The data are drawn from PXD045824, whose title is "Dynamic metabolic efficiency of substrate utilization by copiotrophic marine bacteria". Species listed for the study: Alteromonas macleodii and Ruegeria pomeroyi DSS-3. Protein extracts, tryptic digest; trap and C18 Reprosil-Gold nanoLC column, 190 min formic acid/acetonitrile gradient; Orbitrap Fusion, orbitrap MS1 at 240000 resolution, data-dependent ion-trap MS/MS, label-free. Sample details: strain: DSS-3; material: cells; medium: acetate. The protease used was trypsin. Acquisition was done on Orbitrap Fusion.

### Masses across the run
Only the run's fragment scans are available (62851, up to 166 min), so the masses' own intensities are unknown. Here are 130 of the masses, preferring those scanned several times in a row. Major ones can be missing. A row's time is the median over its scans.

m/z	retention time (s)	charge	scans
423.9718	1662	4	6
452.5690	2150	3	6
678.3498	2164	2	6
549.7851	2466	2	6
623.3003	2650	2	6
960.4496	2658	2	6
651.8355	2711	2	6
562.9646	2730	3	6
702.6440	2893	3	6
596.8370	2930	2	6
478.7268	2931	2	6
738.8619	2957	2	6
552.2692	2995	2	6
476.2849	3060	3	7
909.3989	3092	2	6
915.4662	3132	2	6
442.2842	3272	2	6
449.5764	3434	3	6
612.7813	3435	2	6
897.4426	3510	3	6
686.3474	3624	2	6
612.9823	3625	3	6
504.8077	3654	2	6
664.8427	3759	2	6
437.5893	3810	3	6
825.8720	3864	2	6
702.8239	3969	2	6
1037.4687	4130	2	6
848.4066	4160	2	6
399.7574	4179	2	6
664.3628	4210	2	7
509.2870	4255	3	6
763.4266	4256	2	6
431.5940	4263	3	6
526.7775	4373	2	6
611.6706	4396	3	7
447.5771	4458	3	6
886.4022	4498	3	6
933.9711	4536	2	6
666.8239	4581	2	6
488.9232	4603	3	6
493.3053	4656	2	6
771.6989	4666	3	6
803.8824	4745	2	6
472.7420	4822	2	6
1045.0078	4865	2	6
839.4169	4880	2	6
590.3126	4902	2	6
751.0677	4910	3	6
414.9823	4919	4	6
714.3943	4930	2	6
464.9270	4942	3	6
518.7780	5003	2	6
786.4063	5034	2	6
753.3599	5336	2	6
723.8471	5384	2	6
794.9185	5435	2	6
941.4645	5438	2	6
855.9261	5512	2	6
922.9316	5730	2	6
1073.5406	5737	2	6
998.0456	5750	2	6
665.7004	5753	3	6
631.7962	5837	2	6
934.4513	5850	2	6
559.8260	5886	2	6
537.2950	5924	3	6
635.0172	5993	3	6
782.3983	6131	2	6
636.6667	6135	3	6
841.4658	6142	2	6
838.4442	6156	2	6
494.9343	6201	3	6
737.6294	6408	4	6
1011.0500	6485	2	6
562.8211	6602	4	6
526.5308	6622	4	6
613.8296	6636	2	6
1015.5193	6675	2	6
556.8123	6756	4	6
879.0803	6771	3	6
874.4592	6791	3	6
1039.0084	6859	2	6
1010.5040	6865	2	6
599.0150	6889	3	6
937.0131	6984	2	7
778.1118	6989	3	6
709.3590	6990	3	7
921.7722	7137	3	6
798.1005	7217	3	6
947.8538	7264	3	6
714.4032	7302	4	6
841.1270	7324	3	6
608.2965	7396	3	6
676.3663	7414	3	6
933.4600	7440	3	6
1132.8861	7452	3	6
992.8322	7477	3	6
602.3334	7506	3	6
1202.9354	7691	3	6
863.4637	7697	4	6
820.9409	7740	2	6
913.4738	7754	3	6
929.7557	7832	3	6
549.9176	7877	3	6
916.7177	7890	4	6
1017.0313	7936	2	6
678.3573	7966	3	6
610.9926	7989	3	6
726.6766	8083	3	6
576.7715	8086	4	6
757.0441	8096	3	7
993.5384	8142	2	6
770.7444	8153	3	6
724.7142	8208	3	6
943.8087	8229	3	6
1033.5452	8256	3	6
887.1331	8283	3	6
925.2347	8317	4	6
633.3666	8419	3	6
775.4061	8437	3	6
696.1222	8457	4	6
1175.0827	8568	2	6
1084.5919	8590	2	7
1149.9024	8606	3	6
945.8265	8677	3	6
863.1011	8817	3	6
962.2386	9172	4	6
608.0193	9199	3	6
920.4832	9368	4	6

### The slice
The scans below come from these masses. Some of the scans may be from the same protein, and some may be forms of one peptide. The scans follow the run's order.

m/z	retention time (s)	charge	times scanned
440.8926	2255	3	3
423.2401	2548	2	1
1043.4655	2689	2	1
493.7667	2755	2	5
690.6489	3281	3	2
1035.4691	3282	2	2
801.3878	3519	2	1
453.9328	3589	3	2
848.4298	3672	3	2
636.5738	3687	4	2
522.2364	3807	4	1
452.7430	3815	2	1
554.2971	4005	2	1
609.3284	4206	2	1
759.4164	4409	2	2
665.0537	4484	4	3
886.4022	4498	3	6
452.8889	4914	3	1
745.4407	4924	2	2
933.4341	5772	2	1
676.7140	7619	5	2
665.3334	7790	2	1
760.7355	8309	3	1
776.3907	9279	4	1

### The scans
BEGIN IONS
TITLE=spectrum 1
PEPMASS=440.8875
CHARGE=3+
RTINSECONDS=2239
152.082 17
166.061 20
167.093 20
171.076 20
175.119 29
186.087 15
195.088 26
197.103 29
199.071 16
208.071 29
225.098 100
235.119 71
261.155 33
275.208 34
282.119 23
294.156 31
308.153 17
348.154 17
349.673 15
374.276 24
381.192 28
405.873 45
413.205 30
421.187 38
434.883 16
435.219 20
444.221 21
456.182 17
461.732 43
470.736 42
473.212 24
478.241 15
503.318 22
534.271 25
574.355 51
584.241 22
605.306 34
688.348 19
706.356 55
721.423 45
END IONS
Match: SHGVPHTALC[Carbamidomethyl]GGK
Certainty: confident
Matched peaks: b2 (225.098); internal PH (235.119); y7 (706.356); y9-H2O 2+ (461.732); y9 2+ (470.736); y4 (421.187); y6 (605.306); y3 (261.155); internal HGV (294.156); y8-H2O 2+ (413.205); a2 (197.103); b4 (381.192); internal HG (195.088); y5 (534.271); b3 (282.119); parent-H2O 3+ iso1 (435.219); internal HG-CO (167.093); y7-H2O (688.348); b6 2+ (308.153); parent-H2O 3+ (434.883); b5 (478.241); b7-H2O 2+ (349.673)

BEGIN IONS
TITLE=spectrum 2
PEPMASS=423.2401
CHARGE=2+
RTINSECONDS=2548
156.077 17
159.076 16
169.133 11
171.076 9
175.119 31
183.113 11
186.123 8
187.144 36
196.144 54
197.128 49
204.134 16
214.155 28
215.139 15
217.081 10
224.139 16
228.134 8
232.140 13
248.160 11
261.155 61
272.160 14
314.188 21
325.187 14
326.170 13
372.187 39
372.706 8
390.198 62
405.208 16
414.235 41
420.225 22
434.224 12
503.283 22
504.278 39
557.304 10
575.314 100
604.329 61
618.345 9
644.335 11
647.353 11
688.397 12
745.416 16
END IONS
Match: QITIEGGK
Certainty: confident
Matched peaks: y4 (390.198); y6 (604.329); y3 (261.155); parent-H2O 2+ (414.235); y4-H2O (372.187); a2 (214.155); y5 (503.283); y2 (204.134); b2-H2O (224.139); b3-H2O (325.187); b3-NH3 (326.170); y2-H2O (186.123)

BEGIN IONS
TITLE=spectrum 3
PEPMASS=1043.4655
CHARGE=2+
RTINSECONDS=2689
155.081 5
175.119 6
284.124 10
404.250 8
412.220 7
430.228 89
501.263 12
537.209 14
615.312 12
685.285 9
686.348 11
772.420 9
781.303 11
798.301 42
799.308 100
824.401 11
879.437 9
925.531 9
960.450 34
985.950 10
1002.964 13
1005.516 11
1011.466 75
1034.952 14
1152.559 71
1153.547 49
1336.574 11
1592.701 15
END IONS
Match: DSGDYKDHVM[Oxidation]HVANAPGEK
Certainty: fairly confident
Matched peaks: y4 (430.228); parent-CH4SO 2+ (1011.466); b15-CH4SO (1592.701); parent-NH3 2+ (1034.952); y6 (615.312); y5 (501.263); y10-CH4SO (1005.516); b7 (781.303); y7 (686.348); y18 2+ (985.950); internal PGE (284.124); y4-H2O (412.220)

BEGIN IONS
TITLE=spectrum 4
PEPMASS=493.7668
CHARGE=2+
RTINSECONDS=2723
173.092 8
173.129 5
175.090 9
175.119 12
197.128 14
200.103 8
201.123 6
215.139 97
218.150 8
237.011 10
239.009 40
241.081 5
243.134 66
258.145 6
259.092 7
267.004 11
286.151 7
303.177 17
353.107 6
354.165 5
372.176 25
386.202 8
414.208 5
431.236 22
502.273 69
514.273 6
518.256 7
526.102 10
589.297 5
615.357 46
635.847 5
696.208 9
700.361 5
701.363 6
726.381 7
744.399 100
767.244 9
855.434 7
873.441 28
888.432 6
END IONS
Match: LEEIAQARG
Certainty: confident
Matched peaks: y7 (744.399); a2 (215.139); y5 (502.273); b2 (243.134); y6 (615.357); y8 (873.441); b3 (372.176); y4 (431.236); y3 (303.177); internal AQ (200.103); y7-H2O (726.381); y8-H2O (855.434); y3-NH3 (286.151); internal EE (259.092); b3-H2O (354.165); internal EE-H2O (241.081); y4-NH3 (414.208)

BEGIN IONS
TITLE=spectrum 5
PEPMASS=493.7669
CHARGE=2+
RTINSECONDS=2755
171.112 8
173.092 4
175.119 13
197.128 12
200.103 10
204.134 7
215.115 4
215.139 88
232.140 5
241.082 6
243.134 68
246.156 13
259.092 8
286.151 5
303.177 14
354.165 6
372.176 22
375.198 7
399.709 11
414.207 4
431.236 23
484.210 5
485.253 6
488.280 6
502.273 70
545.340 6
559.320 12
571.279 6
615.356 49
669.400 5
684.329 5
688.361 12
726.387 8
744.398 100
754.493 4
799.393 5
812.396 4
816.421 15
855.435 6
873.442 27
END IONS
The same precursor as scan 4. The peaks in common include scan 4's b2, b3, y3, y4, y5, y6, y7 and y8.
Match: LEEIAQARG
Certainty: confident
Matched peaks: y7 (744.398); a2 (215.139); y5 (502.273); b2 (243.134); y6 (615.356); y8 (873.442); y4 (431.236); b3 (372.176); y3 (303.177); internal AQ (200.103); internal EE (259.092); y7-H2O (726.387); y8-H2O (855.435); internal EE-H2O (241.082); b3-H2O (354.165); y2 (232.140); y3-NH3 (286.151); y4-NH3 (414.207); y2-NH3 (215.115)
Likely co-fragmented peptide: AVQEALEAR (2+, m/z 493.77): b2 (171.112); y1 (175.119); y2 (246.156); y3 (375.198); y4 (488.280); y5 (559.320); y6 (688.361); y7 (816.421)

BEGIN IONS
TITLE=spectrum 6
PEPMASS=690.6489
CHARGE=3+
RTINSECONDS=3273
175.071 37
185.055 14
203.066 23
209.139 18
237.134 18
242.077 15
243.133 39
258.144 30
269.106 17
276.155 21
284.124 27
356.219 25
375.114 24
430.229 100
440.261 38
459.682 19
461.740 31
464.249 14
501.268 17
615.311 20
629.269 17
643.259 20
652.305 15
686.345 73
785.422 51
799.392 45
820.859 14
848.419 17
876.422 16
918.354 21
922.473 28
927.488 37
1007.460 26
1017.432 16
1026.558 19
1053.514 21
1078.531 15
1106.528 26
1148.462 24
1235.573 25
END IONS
Relative to scan 3, the neutral mass is about 15.99 Da lighter. Shared peaks include scan 3's y4, y5, y6 and y7.
Match: DSGDYKDHVMHVANAPGEK
Certainty: confident
Matched peaks: y4 (430.229); y7 (686.345); a2 (175.071); y9 2+ (461.740); y2-H2O (258.144); y9 (922.473); internal PGE (284.124); b4 (375.114); b10 (1148.462); b2 (203.066); y2 (276.155); y10 (1053.514); b8 (918.354); y6 (615.311); b8 2+ (459.682); internal HV-CO (209.139); internal HV (237.134); y5 (501.268); y15 2+ (848.419); internal MH (269.106); b9 (1017.432); b3-H2O (242.077); y18 3+ (652.305); b2-H2O (185.055); b15 2+ (820.859)
Likely co-fragmented peptide: LEIVKTEEPPAR (2+, m/z 691.39): b2 (243.133); b3 (356.219); y4 (440.261); y7 (799.392); y8 (927.488); y9 (1026.558)

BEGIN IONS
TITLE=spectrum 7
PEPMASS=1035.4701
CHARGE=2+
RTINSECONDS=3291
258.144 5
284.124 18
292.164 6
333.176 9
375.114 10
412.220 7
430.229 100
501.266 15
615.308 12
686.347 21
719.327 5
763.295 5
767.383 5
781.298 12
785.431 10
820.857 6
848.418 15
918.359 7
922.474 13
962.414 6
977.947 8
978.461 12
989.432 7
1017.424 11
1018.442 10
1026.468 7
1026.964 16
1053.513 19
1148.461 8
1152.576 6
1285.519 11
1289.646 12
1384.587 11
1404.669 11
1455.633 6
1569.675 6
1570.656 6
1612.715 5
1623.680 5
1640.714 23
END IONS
The same neutral mass as scan 6, at another charge and at about the same time. The peaks in common include scan 6's b15 2+, y4, y5, y6, y7, y9, y10 and y15 2+.
Match: DSGDYKDHVMHVANAPGEK
Certainty: confident
Matched peaks: y4 (430.229); b15 (1640.714); y7 (686.347); y10 (1053.513); internal PGE (284.124); parent-NH3 2+ (1026.964); y15 2+ (848.418); y5 (501.266); y9 (922.474); y12 (1289.646); y6 (615.308); b7 (781.298); b9 (1017.424); b11 (1285.519); b12 (1384.587); y13 (1404.669); b4 (375.114); y3 (333.176); y18 2+ (977.947); b10 (1148.461); y4-H2O (412.220); a9 (989.432); parent-H2O 2+ (1026.468); b8 (918.359); b14 (1569.675); b13 (1455.633); internal YK (292.164); y11 (1152.576); b15 2+ (820.857); b18 2+ (962.414); a15 (1612.715); b7-H2O (763.295); b15-NH3 (1623.680); y2-H2O (258.144)

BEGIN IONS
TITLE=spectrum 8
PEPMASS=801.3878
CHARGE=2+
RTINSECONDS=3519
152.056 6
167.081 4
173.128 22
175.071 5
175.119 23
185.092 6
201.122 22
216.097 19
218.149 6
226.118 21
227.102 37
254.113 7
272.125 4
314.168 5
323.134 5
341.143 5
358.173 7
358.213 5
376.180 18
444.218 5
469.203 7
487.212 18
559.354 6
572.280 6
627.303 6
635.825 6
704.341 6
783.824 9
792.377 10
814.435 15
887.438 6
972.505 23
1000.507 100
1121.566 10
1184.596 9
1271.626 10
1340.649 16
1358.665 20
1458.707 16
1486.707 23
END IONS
Match: LSLDQTRGEPSSSQP
Certainty: confident
Matched peaks: b9 (1000.507); y2-NH3 (227.102); b14 (1486.707); b2 (201.122); a2 (173.128); y2-H2O (226.118); b13 (1358.665); internal SQ (216.097); y5-H2O (487.212); b13-H2O (1340.649); b7 (814.435); b12 (1271.626); parent-H2O 2+ (792.377); b11 (1184.596); internal PSS-H2O (254.113); b12-H2O 2+ (627.303); internal PS (185.092); internal TRGE (444.218); internal SS (175.071); internal PSS (272.125); internal PS-H2O (167.081)

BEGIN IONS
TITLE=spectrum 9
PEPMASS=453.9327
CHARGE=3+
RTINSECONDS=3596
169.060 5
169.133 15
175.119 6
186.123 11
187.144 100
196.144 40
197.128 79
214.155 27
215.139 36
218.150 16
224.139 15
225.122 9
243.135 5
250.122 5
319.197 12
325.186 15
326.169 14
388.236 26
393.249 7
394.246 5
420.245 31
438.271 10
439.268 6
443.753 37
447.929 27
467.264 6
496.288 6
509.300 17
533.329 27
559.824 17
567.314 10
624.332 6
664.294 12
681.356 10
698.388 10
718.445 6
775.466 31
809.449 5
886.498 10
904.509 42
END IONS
Compared with scan 2, the neutral mass is about 514.31 Da heavier. Shifted by that mass: that scan's y2 to 718.445 (y7 here), y3 to 775.466 (y8 here), y4 to 904.509 (y9 here).
Match: QITIEGGKITTAK
Certainty: confident
Matched peaks: internal IT-CO (187.144); internal IT-H2O (197.128); y9 (904.509); y9-H2O 2+ (443.753); internal IT (215.139); y4 (420.245); y8 (775.466); y5 (533.329); parent-H2O 3+ (447.929); a2 (214.155); y8 2+ (388.236); y11 2+ (559.824); y10 2+ (509.300); y2 (218.150); b2-H2O (224.139); b3-H2O (325.186); b3-NH3 (326.169); y3 (319.197); internal GK (186.123); b5-H2O (567.314); b4-H2O (438.271); y9-H2O (886.498); b7-H2O (681.356); b2-NH3 (225.122); y7 (718.445); b6-H2O (624.332); b8-H2O (809.449); internal IE (243.135)

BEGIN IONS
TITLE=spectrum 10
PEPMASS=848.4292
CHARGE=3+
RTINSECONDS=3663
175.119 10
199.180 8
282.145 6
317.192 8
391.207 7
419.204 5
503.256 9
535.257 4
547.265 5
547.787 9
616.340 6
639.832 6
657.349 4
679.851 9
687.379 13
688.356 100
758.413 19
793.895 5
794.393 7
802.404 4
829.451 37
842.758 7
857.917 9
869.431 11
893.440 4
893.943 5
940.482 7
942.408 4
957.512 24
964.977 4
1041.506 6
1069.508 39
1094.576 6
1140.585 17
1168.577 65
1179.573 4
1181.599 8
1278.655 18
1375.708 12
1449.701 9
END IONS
Match: IIC[Carbamidomethyl]NRPDAEVPPSHQAAAIGEAAR
Certainty: confident
Matched peaks: y14 2+ (688.356); b10 (1168.577); b9 (1069.508); y9 (829.451); y10 (957.512); y8 (758.413); y13 (1278.655); a10 (1140.585); y7 (687.379); y14 (1375.708); b7 (869.431); y1 (175.119); y5 (503.256); y11 2+ (547.787); b13 (1449.701); b15 2+ (857.917); y14-NH3 2+ (679.851); y12 (1181.599); y3 (317.192); a2 (199.180); b14 2+ iso1 (794.393); parent-NH3 3+ (842.758); y6 (616.340); internal PPS (282.145); y13 2+ (639.832); a9 (1041.506); y11 (1094.576); b16 2+ iso1 (893.943); b14 2+ (793.895); internal PPSH (419.204); internal PPSHQ (547.265); b9 2+ (535.257); b16 2+ (893.440); b5 (657.349); y16 2+ (802.404)

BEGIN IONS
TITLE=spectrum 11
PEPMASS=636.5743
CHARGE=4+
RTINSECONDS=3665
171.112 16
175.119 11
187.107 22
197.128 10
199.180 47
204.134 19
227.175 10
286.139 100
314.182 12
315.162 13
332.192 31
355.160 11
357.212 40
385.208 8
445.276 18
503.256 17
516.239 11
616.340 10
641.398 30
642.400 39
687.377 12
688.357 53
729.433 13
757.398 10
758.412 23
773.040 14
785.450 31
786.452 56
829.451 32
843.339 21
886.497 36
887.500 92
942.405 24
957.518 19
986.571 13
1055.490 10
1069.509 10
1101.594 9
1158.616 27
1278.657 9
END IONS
The same neutral mass as scan 10, in a different charge state and at about the same time. The peaks in common include scan 10's y5, y6, y7, y8, y9, y10, y13 and y14 2+.
Match: IIC[Carbamidomethyl]NRPDAEVPPSHQAAAIGEAAR
Certainty: fairly confident
Matched peaks: y14 2+ (688.357); a2 (199.180); y9 (829.451); y8 (758.412); y10 (957.518); y5 (503.256); y22 3+ (773.040); y7 (687.377); y1 (175.119); y6 (616.340); b2 (227.175); b9 (1069.509); y13 (1278.657)
Likely co-fragmented peptide: IGDVTGSPVIQGK (2+, m/z 635.85): b2 (171.112); y2 (204.134); b3 (286.139); y3 (332.192); b4 (385.208); y4 (445.276); y6 (641.398); y8 (785.450); y9 (886.497)

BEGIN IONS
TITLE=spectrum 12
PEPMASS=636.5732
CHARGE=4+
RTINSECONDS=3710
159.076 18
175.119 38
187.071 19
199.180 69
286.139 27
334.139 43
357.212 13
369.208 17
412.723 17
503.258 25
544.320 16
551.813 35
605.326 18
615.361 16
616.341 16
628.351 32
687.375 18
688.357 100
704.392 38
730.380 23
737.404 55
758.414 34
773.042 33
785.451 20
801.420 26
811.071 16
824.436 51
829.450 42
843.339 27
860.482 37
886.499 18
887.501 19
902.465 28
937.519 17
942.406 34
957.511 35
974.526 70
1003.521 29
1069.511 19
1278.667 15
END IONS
The same neutral mass as scan 10, at another charge. The peaks in common include scan 10's y1, y5, y6, y7, y8, y9, y10 and y14 2+.
Match: IIC[Carbamidomethyl]NRPDAEVPPSHQAAAIGEAAR
Certainty: fairly confident
Matched peaks: y14 2+ (688.357); a2 (199.180); y9 (829.450); y1 (175.119); y10 (957.511); y8 (758.414); y22 3+ (773.042); y5 (503.258); b9 (1069.511); y7 (687.375); y6 (616.341)

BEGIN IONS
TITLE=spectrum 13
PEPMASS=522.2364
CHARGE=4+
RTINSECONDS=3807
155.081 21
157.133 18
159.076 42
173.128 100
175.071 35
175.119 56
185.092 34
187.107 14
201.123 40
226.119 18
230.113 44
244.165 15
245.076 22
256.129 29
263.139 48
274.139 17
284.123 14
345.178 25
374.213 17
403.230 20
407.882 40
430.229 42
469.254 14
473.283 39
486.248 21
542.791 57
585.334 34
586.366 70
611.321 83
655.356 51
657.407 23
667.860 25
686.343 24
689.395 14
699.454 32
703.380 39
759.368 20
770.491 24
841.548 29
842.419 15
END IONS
Match: DSGDYKDHVM[Oxidation]HVANAPGEK
Certainty: tentative
Matched peaks: y4 (430.229); a2 (175.071); y7 (686.343)
Likely co-fragmented peptide: TTAAIIVAAGR (2+, m/z 522.31): y1 (175.119); b3 (274.139); b4 (345.178); y4 (374.213); y5 (473.283); y6 (586.366); y7 (699.454); y8 (770.491)

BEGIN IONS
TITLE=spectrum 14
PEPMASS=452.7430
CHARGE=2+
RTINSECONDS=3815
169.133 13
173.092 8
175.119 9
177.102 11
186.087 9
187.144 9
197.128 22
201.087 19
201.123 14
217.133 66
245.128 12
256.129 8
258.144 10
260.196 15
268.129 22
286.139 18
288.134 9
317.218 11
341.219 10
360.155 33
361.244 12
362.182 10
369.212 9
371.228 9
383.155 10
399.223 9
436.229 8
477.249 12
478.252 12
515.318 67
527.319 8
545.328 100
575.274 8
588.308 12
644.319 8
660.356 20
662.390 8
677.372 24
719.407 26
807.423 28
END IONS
Match: PFDPSTLK
Certainty: confident
Matched peaks: y5 (545.328); a2 (217.133); b3 (360.155); y7 (807.423); internal PST-H2O (268.129); y6 (660.356); internal PST (286.139); y2 (260.196); b2 (245.128); y3 (361.244); internal PSTL (399.223); y5-H2O (527.319)
Likely co-fragmented peptide: GGAGFPTGLK (2+, m/z 452.75): b3 (186.087); y3 (317.218); y5 (515.318); y6 (662.390); y7 (719.407)

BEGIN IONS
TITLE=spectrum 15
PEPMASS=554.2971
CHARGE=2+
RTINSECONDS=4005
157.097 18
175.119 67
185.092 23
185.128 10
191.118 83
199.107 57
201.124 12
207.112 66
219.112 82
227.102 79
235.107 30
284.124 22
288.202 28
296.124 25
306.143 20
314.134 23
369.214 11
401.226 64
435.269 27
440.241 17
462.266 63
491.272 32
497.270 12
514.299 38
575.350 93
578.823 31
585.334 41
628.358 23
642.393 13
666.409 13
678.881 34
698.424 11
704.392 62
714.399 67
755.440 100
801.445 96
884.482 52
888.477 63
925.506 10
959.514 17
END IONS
Match: FASPEISTVR at M+1
Certainty: confident
Matched peaks: y7 (801.445); y5 (575.350); a2 (191.118); b2 (219.112); internal PE (227.102); y1 (175.119); y7 2+ (401.226); y8 (888.477); y4 (462.266); y6 (704.392); internal PE-CO (199.107); internal SPE-H2O (296.124); internal SP (185.092); internal SPE (314.134); b3 (306.143); internal SP-CO (157.097); y9 (959.514); internal IS (201.124)

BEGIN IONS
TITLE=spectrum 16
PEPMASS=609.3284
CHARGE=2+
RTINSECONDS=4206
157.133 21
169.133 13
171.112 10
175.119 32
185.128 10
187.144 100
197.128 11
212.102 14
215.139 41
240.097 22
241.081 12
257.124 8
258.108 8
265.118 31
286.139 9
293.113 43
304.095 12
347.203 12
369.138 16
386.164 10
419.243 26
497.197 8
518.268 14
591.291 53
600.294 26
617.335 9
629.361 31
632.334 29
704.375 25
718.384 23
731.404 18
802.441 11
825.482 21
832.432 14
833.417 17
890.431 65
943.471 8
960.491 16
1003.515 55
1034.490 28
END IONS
Match: TIIGDTVNAASR
Certainty: confident
Matched peaks: a2 (187.144); y9 (890.431); y10 (1003.515); b2 (215.139); y1 (175.119); y7 (718.384); y8 (833.417); y5 (518.268); b2-H2O (197.128); y6 (617.335); internal IGD (286.139); internal NAA (257.124)
Likely co-fragmented peptide: QEQQIGDLMR (2+, m/z 609.30): b2 (258.108); b3 (386.164); y3 (419.243); y5 (591.291); y6 (704.375); y7 (832.432); y8 (960.491)

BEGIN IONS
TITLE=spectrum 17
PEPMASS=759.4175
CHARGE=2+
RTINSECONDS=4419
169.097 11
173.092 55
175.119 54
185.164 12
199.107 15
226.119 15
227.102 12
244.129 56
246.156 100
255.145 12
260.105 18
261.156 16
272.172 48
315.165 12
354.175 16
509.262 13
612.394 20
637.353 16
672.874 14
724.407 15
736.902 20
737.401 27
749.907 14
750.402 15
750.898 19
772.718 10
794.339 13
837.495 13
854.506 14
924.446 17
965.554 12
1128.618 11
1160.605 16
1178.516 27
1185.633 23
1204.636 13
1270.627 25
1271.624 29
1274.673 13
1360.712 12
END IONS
Match: TAAAGYQLEALRPR at M+1
Certainty: confident
Matched peaks: b3 (244.129); b2 (173.092); y1 (175.119); y2 (272.172); y10-NH3 (1185.633); y5 (612.394); parent-NH3 2+ iso1 (750.898); y11 2+ (637.353); b5-H2O (354.175); b3-H2O (226.119); y6-NH3 (724.407); parent-NH3 2+ (750.402); parent-H2O 2+ (749.907); y12 2+ (672.874); y7-NH3 (837.495); b4 (315.165); y8-NH3 (965.554); y2-NH3 (255.145); y9-NH3 (1128.618)

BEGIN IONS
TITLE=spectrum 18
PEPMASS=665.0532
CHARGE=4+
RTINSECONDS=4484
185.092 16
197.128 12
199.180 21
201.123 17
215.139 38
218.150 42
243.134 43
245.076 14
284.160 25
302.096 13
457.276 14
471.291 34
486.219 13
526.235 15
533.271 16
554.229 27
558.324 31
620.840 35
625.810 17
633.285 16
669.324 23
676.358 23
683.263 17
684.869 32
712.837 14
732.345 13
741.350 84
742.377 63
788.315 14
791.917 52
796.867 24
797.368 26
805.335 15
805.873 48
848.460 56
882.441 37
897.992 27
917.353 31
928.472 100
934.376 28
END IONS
Match: LEENFGDEIEGSSGQHPGTDSPGVAK
Certainty: confident
Matched peaks: y10 (928.472); y16 2+ (741.350); y17 2+ (805.873); b2 (243.134); y2 (218.150); a2 (215.139); y5 (471.291); y6 (558.324); b8-NH3 (917.353); b8 (934.376); y17-H2O 2+ iso1 (797.368); y17-H2O 2+ (796.867); y14 2+ (669.324); y13 2+ (625.810); y2-NH3 (201.123); b5 (633.285); y11 2+ (533.271); internal SP (185.092); b7 (805.335); b7-NH3 (788.315); internal DE (245.076); y15 2+ (712.837); b4 (486.219); internal GDE (302.096); y16-H2O 2+ (732.345)

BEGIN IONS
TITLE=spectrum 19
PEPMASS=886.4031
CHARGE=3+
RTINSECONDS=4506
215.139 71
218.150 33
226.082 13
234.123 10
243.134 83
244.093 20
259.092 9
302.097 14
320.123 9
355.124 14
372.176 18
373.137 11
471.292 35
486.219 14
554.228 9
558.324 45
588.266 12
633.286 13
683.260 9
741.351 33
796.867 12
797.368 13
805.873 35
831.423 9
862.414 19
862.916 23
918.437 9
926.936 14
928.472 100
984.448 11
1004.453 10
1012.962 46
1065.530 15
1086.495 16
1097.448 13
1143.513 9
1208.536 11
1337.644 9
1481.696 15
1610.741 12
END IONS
The same neutral mass as scan 18, in a different charge state and at about the same time. Shared peaks include that scan's b4, b5, y2, y5, y6, y10, y16 2+ and y17 2+.
Match: LEENFGDEIEGSSGQHPGTDSPGVAK
Certainty: confident
Matched peaks: y10 (928.472); b2 (243.134); a2 (215.139); y21 2+ (1012.962); y6 (558.324); y5 (471.292); y17 2+ (805.873); y16 2+ (741.351); y2 (218.150); y18 2+ iso1 (862.916); internal EN (244.093); y18 2+ (862.414); b3 (372.176); y22 2+ (1086.495); y11 (1065.530); y16 (1481.696); internal EEN-H2O (355.124); internal GDE (302.097); y19 2+ (926.936); b4 (486.219); b5 (633.286); internal EN-H2O (226.082); y17-H2O 2+ iso1 (797.368); y17 (1610.741); y17-H2O 2+ (796.867); y20 2+ (984.448); internal EEN (373.137); y21-NH3 2+ (1004.453); internal EE (259.092); internal FGD (320.123); y14 (1337.644); y9 (831.423); y23 2+ (1143.513)

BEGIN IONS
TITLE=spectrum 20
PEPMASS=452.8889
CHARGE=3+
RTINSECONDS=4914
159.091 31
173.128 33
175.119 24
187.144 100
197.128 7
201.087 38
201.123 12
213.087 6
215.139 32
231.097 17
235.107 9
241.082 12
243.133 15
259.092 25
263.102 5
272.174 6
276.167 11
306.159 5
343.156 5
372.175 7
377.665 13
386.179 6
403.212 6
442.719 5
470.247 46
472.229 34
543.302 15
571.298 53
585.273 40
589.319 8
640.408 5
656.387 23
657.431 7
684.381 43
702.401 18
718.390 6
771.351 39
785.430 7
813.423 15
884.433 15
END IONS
Match: TLEELWDGHTR
Certainty: confident
Matched peaks: a2 (187.144); y4 (470.247); y5 (585.273); y6 (771.351); b2 (215.139); W immonium (159.091); internal EE (259.092); y1 (175.119); internal EE-CO (231.097); y7 (884.433); internal LE (243.133); y6-NH3 2+ (377.665); internal EE-H2O (241.082); y2 (276.167); internal LEE (372.175); b2-H2O (197.128); y6 2+ (386.179); y7 2+ (442.719)
Likely co-fragmented peptide: RWEVLEA (2+, m/z 451.74): b3 (472.229); b4 (571.298); b5 (684.381); b6 (813.423)

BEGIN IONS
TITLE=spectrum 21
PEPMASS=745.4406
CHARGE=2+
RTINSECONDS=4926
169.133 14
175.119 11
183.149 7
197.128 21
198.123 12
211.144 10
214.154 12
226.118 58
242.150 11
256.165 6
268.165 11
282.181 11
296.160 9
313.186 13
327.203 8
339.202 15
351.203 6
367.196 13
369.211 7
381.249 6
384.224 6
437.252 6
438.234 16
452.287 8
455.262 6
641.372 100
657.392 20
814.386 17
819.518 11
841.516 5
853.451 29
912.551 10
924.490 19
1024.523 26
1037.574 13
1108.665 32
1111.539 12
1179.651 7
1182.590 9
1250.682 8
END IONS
Match: GVPQPVAALPVATAAK
Certainty: fairly confident
Matched peaks: y12 (1108.665); y7 (657.392); y10 (912.551); y9 (841.516)
Likely co-fragmented peptide: QLAAALAPDPGAAGLR (2+, m/z 746.41): y1 (175.119); b2 (242.150); b3 (313.186); b4 (384.224); b5 (455.262); y7 (641.372); y9 (853.451); y10 (924.490); y11 (1037.574); y13 (1179.651); y14 (1250.682)

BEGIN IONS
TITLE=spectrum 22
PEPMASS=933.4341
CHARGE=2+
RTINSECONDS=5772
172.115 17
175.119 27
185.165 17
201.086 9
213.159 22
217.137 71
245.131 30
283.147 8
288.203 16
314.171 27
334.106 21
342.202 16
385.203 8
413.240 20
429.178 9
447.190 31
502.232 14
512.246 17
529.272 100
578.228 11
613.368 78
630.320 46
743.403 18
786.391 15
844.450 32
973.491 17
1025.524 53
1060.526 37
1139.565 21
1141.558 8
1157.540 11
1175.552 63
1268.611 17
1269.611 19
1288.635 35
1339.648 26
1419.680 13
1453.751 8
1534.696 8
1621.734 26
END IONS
Match: MISDMLDSETLTPQER
Certainty: confident
Matched peaks: y4 (529.272); a2 (217.137); y10 (1175.552); y5 (630.320); y9 (1060.526); y11 (1288.635); y7 (844.450); b4 (447.190); b2 (245.131); y1 (175.119); y14 (1621.734); internal SDM (334.106); y6 (743.403); y4-NH3 (512.246); y8 (973.491); y12 (1419.680); b5 (578.228); y10-H2O (1157.540); b4-H2O (429.178); y13 (1534.696)
Likely co-fragmented peptide: VLEALAENPEADPVELR (2+, m/z 932.98): b2 (213.159); y2 (288.203); b3 (342.202); b4 (413.240); y5 (613.368); y9 (1025.524); y10 (1139.565); y11 (1268.611); y12 (1339.648)

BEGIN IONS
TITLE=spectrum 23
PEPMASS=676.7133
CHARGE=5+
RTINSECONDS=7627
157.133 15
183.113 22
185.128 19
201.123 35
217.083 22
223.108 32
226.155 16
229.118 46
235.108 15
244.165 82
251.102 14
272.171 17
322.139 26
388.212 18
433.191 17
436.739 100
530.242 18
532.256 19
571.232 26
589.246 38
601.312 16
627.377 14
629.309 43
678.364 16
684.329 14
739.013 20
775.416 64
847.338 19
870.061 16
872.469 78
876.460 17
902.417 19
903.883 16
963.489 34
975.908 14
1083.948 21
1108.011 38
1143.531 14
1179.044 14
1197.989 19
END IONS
Match: unknown

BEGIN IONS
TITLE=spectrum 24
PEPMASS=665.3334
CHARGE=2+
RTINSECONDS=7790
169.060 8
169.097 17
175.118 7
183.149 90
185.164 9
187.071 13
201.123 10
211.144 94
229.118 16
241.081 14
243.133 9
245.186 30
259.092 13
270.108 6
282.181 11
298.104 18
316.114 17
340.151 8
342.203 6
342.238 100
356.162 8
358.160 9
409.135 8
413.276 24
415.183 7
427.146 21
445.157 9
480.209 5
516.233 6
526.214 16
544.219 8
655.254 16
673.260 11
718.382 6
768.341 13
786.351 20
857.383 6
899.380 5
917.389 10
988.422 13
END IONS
Match: EGEEVELMAPLL
Certainty: confident
Matched peaks: y3 (342.238); internal PL (211.144); internal PL-CO (183.149); y2 (245.186); y4 (413.276); b4-H2O (427.146); b7 (786.351); b3-H2O (298.104); b3 (316.114); internal AP (169.097); b6-H2O (655.254); internal EV (229.118); b5-H2O (526.214); internal EE-H2O (241.081); b7-H2O (768.341); internal EE (259.092); b2 (187.071); b9 (988.422); internal APL (282.181); b6 (673.260); b8 (917.389); internal EV-CO (201.123); internal EEV (358.160); internal EL (243.133); b4 (445.157); b2-H2O (169.060); b5 (544.219); internal EEV-H2O (340.151); internal GEEV (415.183); a5 (516.233); internal VEL (342.203); b8-H2O (899.380)

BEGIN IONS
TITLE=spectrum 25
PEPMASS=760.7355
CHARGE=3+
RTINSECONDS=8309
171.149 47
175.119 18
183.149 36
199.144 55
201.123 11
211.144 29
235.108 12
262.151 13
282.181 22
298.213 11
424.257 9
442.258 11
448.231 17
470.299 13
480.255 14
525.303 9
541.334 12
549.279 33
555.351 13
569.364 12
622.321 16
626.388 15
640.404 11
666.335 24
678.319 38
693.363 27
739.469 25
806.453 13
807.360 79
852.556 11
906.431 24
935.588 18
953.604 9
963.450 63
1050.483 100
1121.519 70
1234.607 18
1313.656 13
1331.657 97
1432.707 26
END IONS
Match: YAVSPQISVEDITAIAAAGFTR
Certainty: fairly confident
Matched peaks: y7 (693.363); y1 (175.119); y6 (622.321); y4 (480.255); y8 (806.453); b2 (235.108)

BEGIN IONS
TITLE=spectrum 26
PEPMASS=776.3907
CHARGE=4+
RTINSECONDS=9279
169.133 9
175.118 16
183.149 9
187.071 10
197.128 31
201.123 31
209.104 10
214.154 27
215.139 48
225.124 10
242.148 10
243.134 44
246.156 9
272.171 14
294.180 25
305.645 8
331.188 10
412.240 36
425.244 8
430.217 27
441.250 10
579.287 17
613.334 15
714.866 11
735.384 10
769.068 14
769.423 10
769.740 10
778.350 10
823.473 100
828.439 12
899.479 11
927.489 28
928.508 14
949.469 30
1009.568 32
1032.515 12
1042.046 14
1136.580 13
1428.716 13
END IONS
Match: no peptide assigned

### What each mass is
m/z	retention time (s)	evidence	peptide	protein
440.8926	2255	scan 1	SHGVPHTALC[Carbamidomethyl]GGK	Adenylate/guanylate cyclase (Q5LV01)
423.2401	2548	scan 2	QITIEGGK	Branched-chain amino acid ABC transporter, periplasmic substrate-binding protein (Q5LS31)
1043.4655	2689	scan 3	DSGDYKDHVM[Oxidation]HVANAPGEK	Branched-chain amino acid ABC transporter, periplasmic substrate-binding protein (Q5LS31)
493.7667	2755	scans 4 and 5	LEEIAQARG	Beta-lactamase hydrolase-like protein phosphatase-like domain-containing protein (Q5LUM6)
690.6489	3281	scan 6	DSGDYKDHVMHVANAPGEK	Branched-chain amino acid ABC transporter, periplasmic substrate-binding protein (Q5LS31)
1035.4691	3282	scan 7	DSGDYKDHVMHVANAPGEK	Branched-chain amino acid ABC transporter, periplasmic substrate-binding protein (Q5LS31)
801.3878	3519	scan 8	LSLDQTRGEPSSSQP	Adenylate/guanylate cyclase (Q5LV01)
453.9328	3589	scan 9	QITIEGGKITTAK	Branched-chain amino acid ABC transporter, periplasmic substrate-binding protein (Q5LS31)
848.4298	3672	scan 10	IIC[Carbamidomethyl]NRPDAEVPPSHQAAAIGEAAR	Beta-lactamase hydrolase-like protein phosphatase-like domain-containing protein (Q5LUM6)
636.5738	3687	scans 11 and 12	IIC[Carbamidomethyl]NRPDAEVPPSHQAAAIGEAAR	Beta-lactamase hydrolase-like protein phosphatase-like domain-containing protein (Q5LUM6)
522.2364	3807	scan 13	DSGDYKDHVM[Oxidation]HVANAPGEK (uncertain)	Branched-chain amino acid ABC transporter, periplasmic substrate-binding protein (Q5LS31), if the peptide is right
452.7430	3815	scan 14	PFDPSTLK	hisI
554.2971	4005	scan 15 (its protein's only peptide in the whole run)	FASPEISTVR at M+1	Transcriptional regulator, LacI family (Q5LKY7) (rests on one peptide)
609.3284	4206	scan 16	TIIGDTVNAASR	Adenylate/guanylate cyclase (Q5LV01)
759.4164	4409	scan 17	TAAAGYQLEALRPR at M+1	Beta-lactamase hydrolase-like protein phosphatase-like domain-containing protein (Q5LUM6)
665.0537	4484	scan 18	LEENFGDEIEGSSGQHPGTDSPGVAK	Branched-chain amino acid ABC transporter, periplasmic substrate-binding protein (Q5LS31)
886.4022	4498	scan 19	LEENFGDEIEGSSGQHPGTDSPGVAK	Branched-chain amino acid ABC transporter, periplasmic substrate-binding protein (Q5LS31)
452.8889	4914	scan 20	TLEELWDGHTR	Autoinducer-binding transcriptional regulator, LuxR family (Q5LRZ6)
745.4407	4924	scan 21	GVPQPVAALPVATAAK	Adenylate/guanylate cyclase (Q5LV01)
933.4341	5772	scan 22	MISDMLDSETLTPQER	Autoinducer-binding transcriptional regulator, LuxR family (Q5LRZ6)
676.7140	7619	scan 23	unknown	-
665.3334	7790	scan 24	EGEEVELMAPLL	hisI
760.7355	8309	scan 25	YAVSPQISVEDITAIAAAGFTR	Beta-lactamase hydrolase-like protein phosphatase-like domain-containing protein (Q5LUM6)
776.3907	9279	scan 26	unknown	-

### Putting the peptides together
- Scans 1, 8, 16 and 21: 4 peptides of Adenylate/guanylate cyclase (SPO0901, Q5LV01). These scans cover residues 281-293, 486-497 and 535-565 of its 565 residues.
- Scans 2, 3, 6, 7, 9, 18 and 19: 4 peptides of Branched-chain amino acid ABC transporter, periplasmic substrate-binding protein (SPO1939, Q5LS31). These scans cover residues 262-287, 324-342 and 383-395 of its 397 residues. Scan 13 may belong here too.
- Scans 4, 5, 10, 11, 12, 17 and 25: 4 peptides of Beta-lactamase hydrolase-like protein phosphatase-like domain-containing protein (SPO1027, Q5LUM6). These scans cover residues 10-55 and 121-143 of its 143 residues.
- Scans 14 and 24: 2 peptides of Phosphoribosyl-AMP cyclohydrolase (hisI, Q5LST2). These scans cover residues 2-9 and 108-119 of its 119 residues.
- Scans 20 and 22: 2 peptides of Autoinducer-binding transcriptional regulator, LuxR family (SPO1974, Q5LRZ6). These scans cover residues 13-23 and 92-107 of its 249 residues.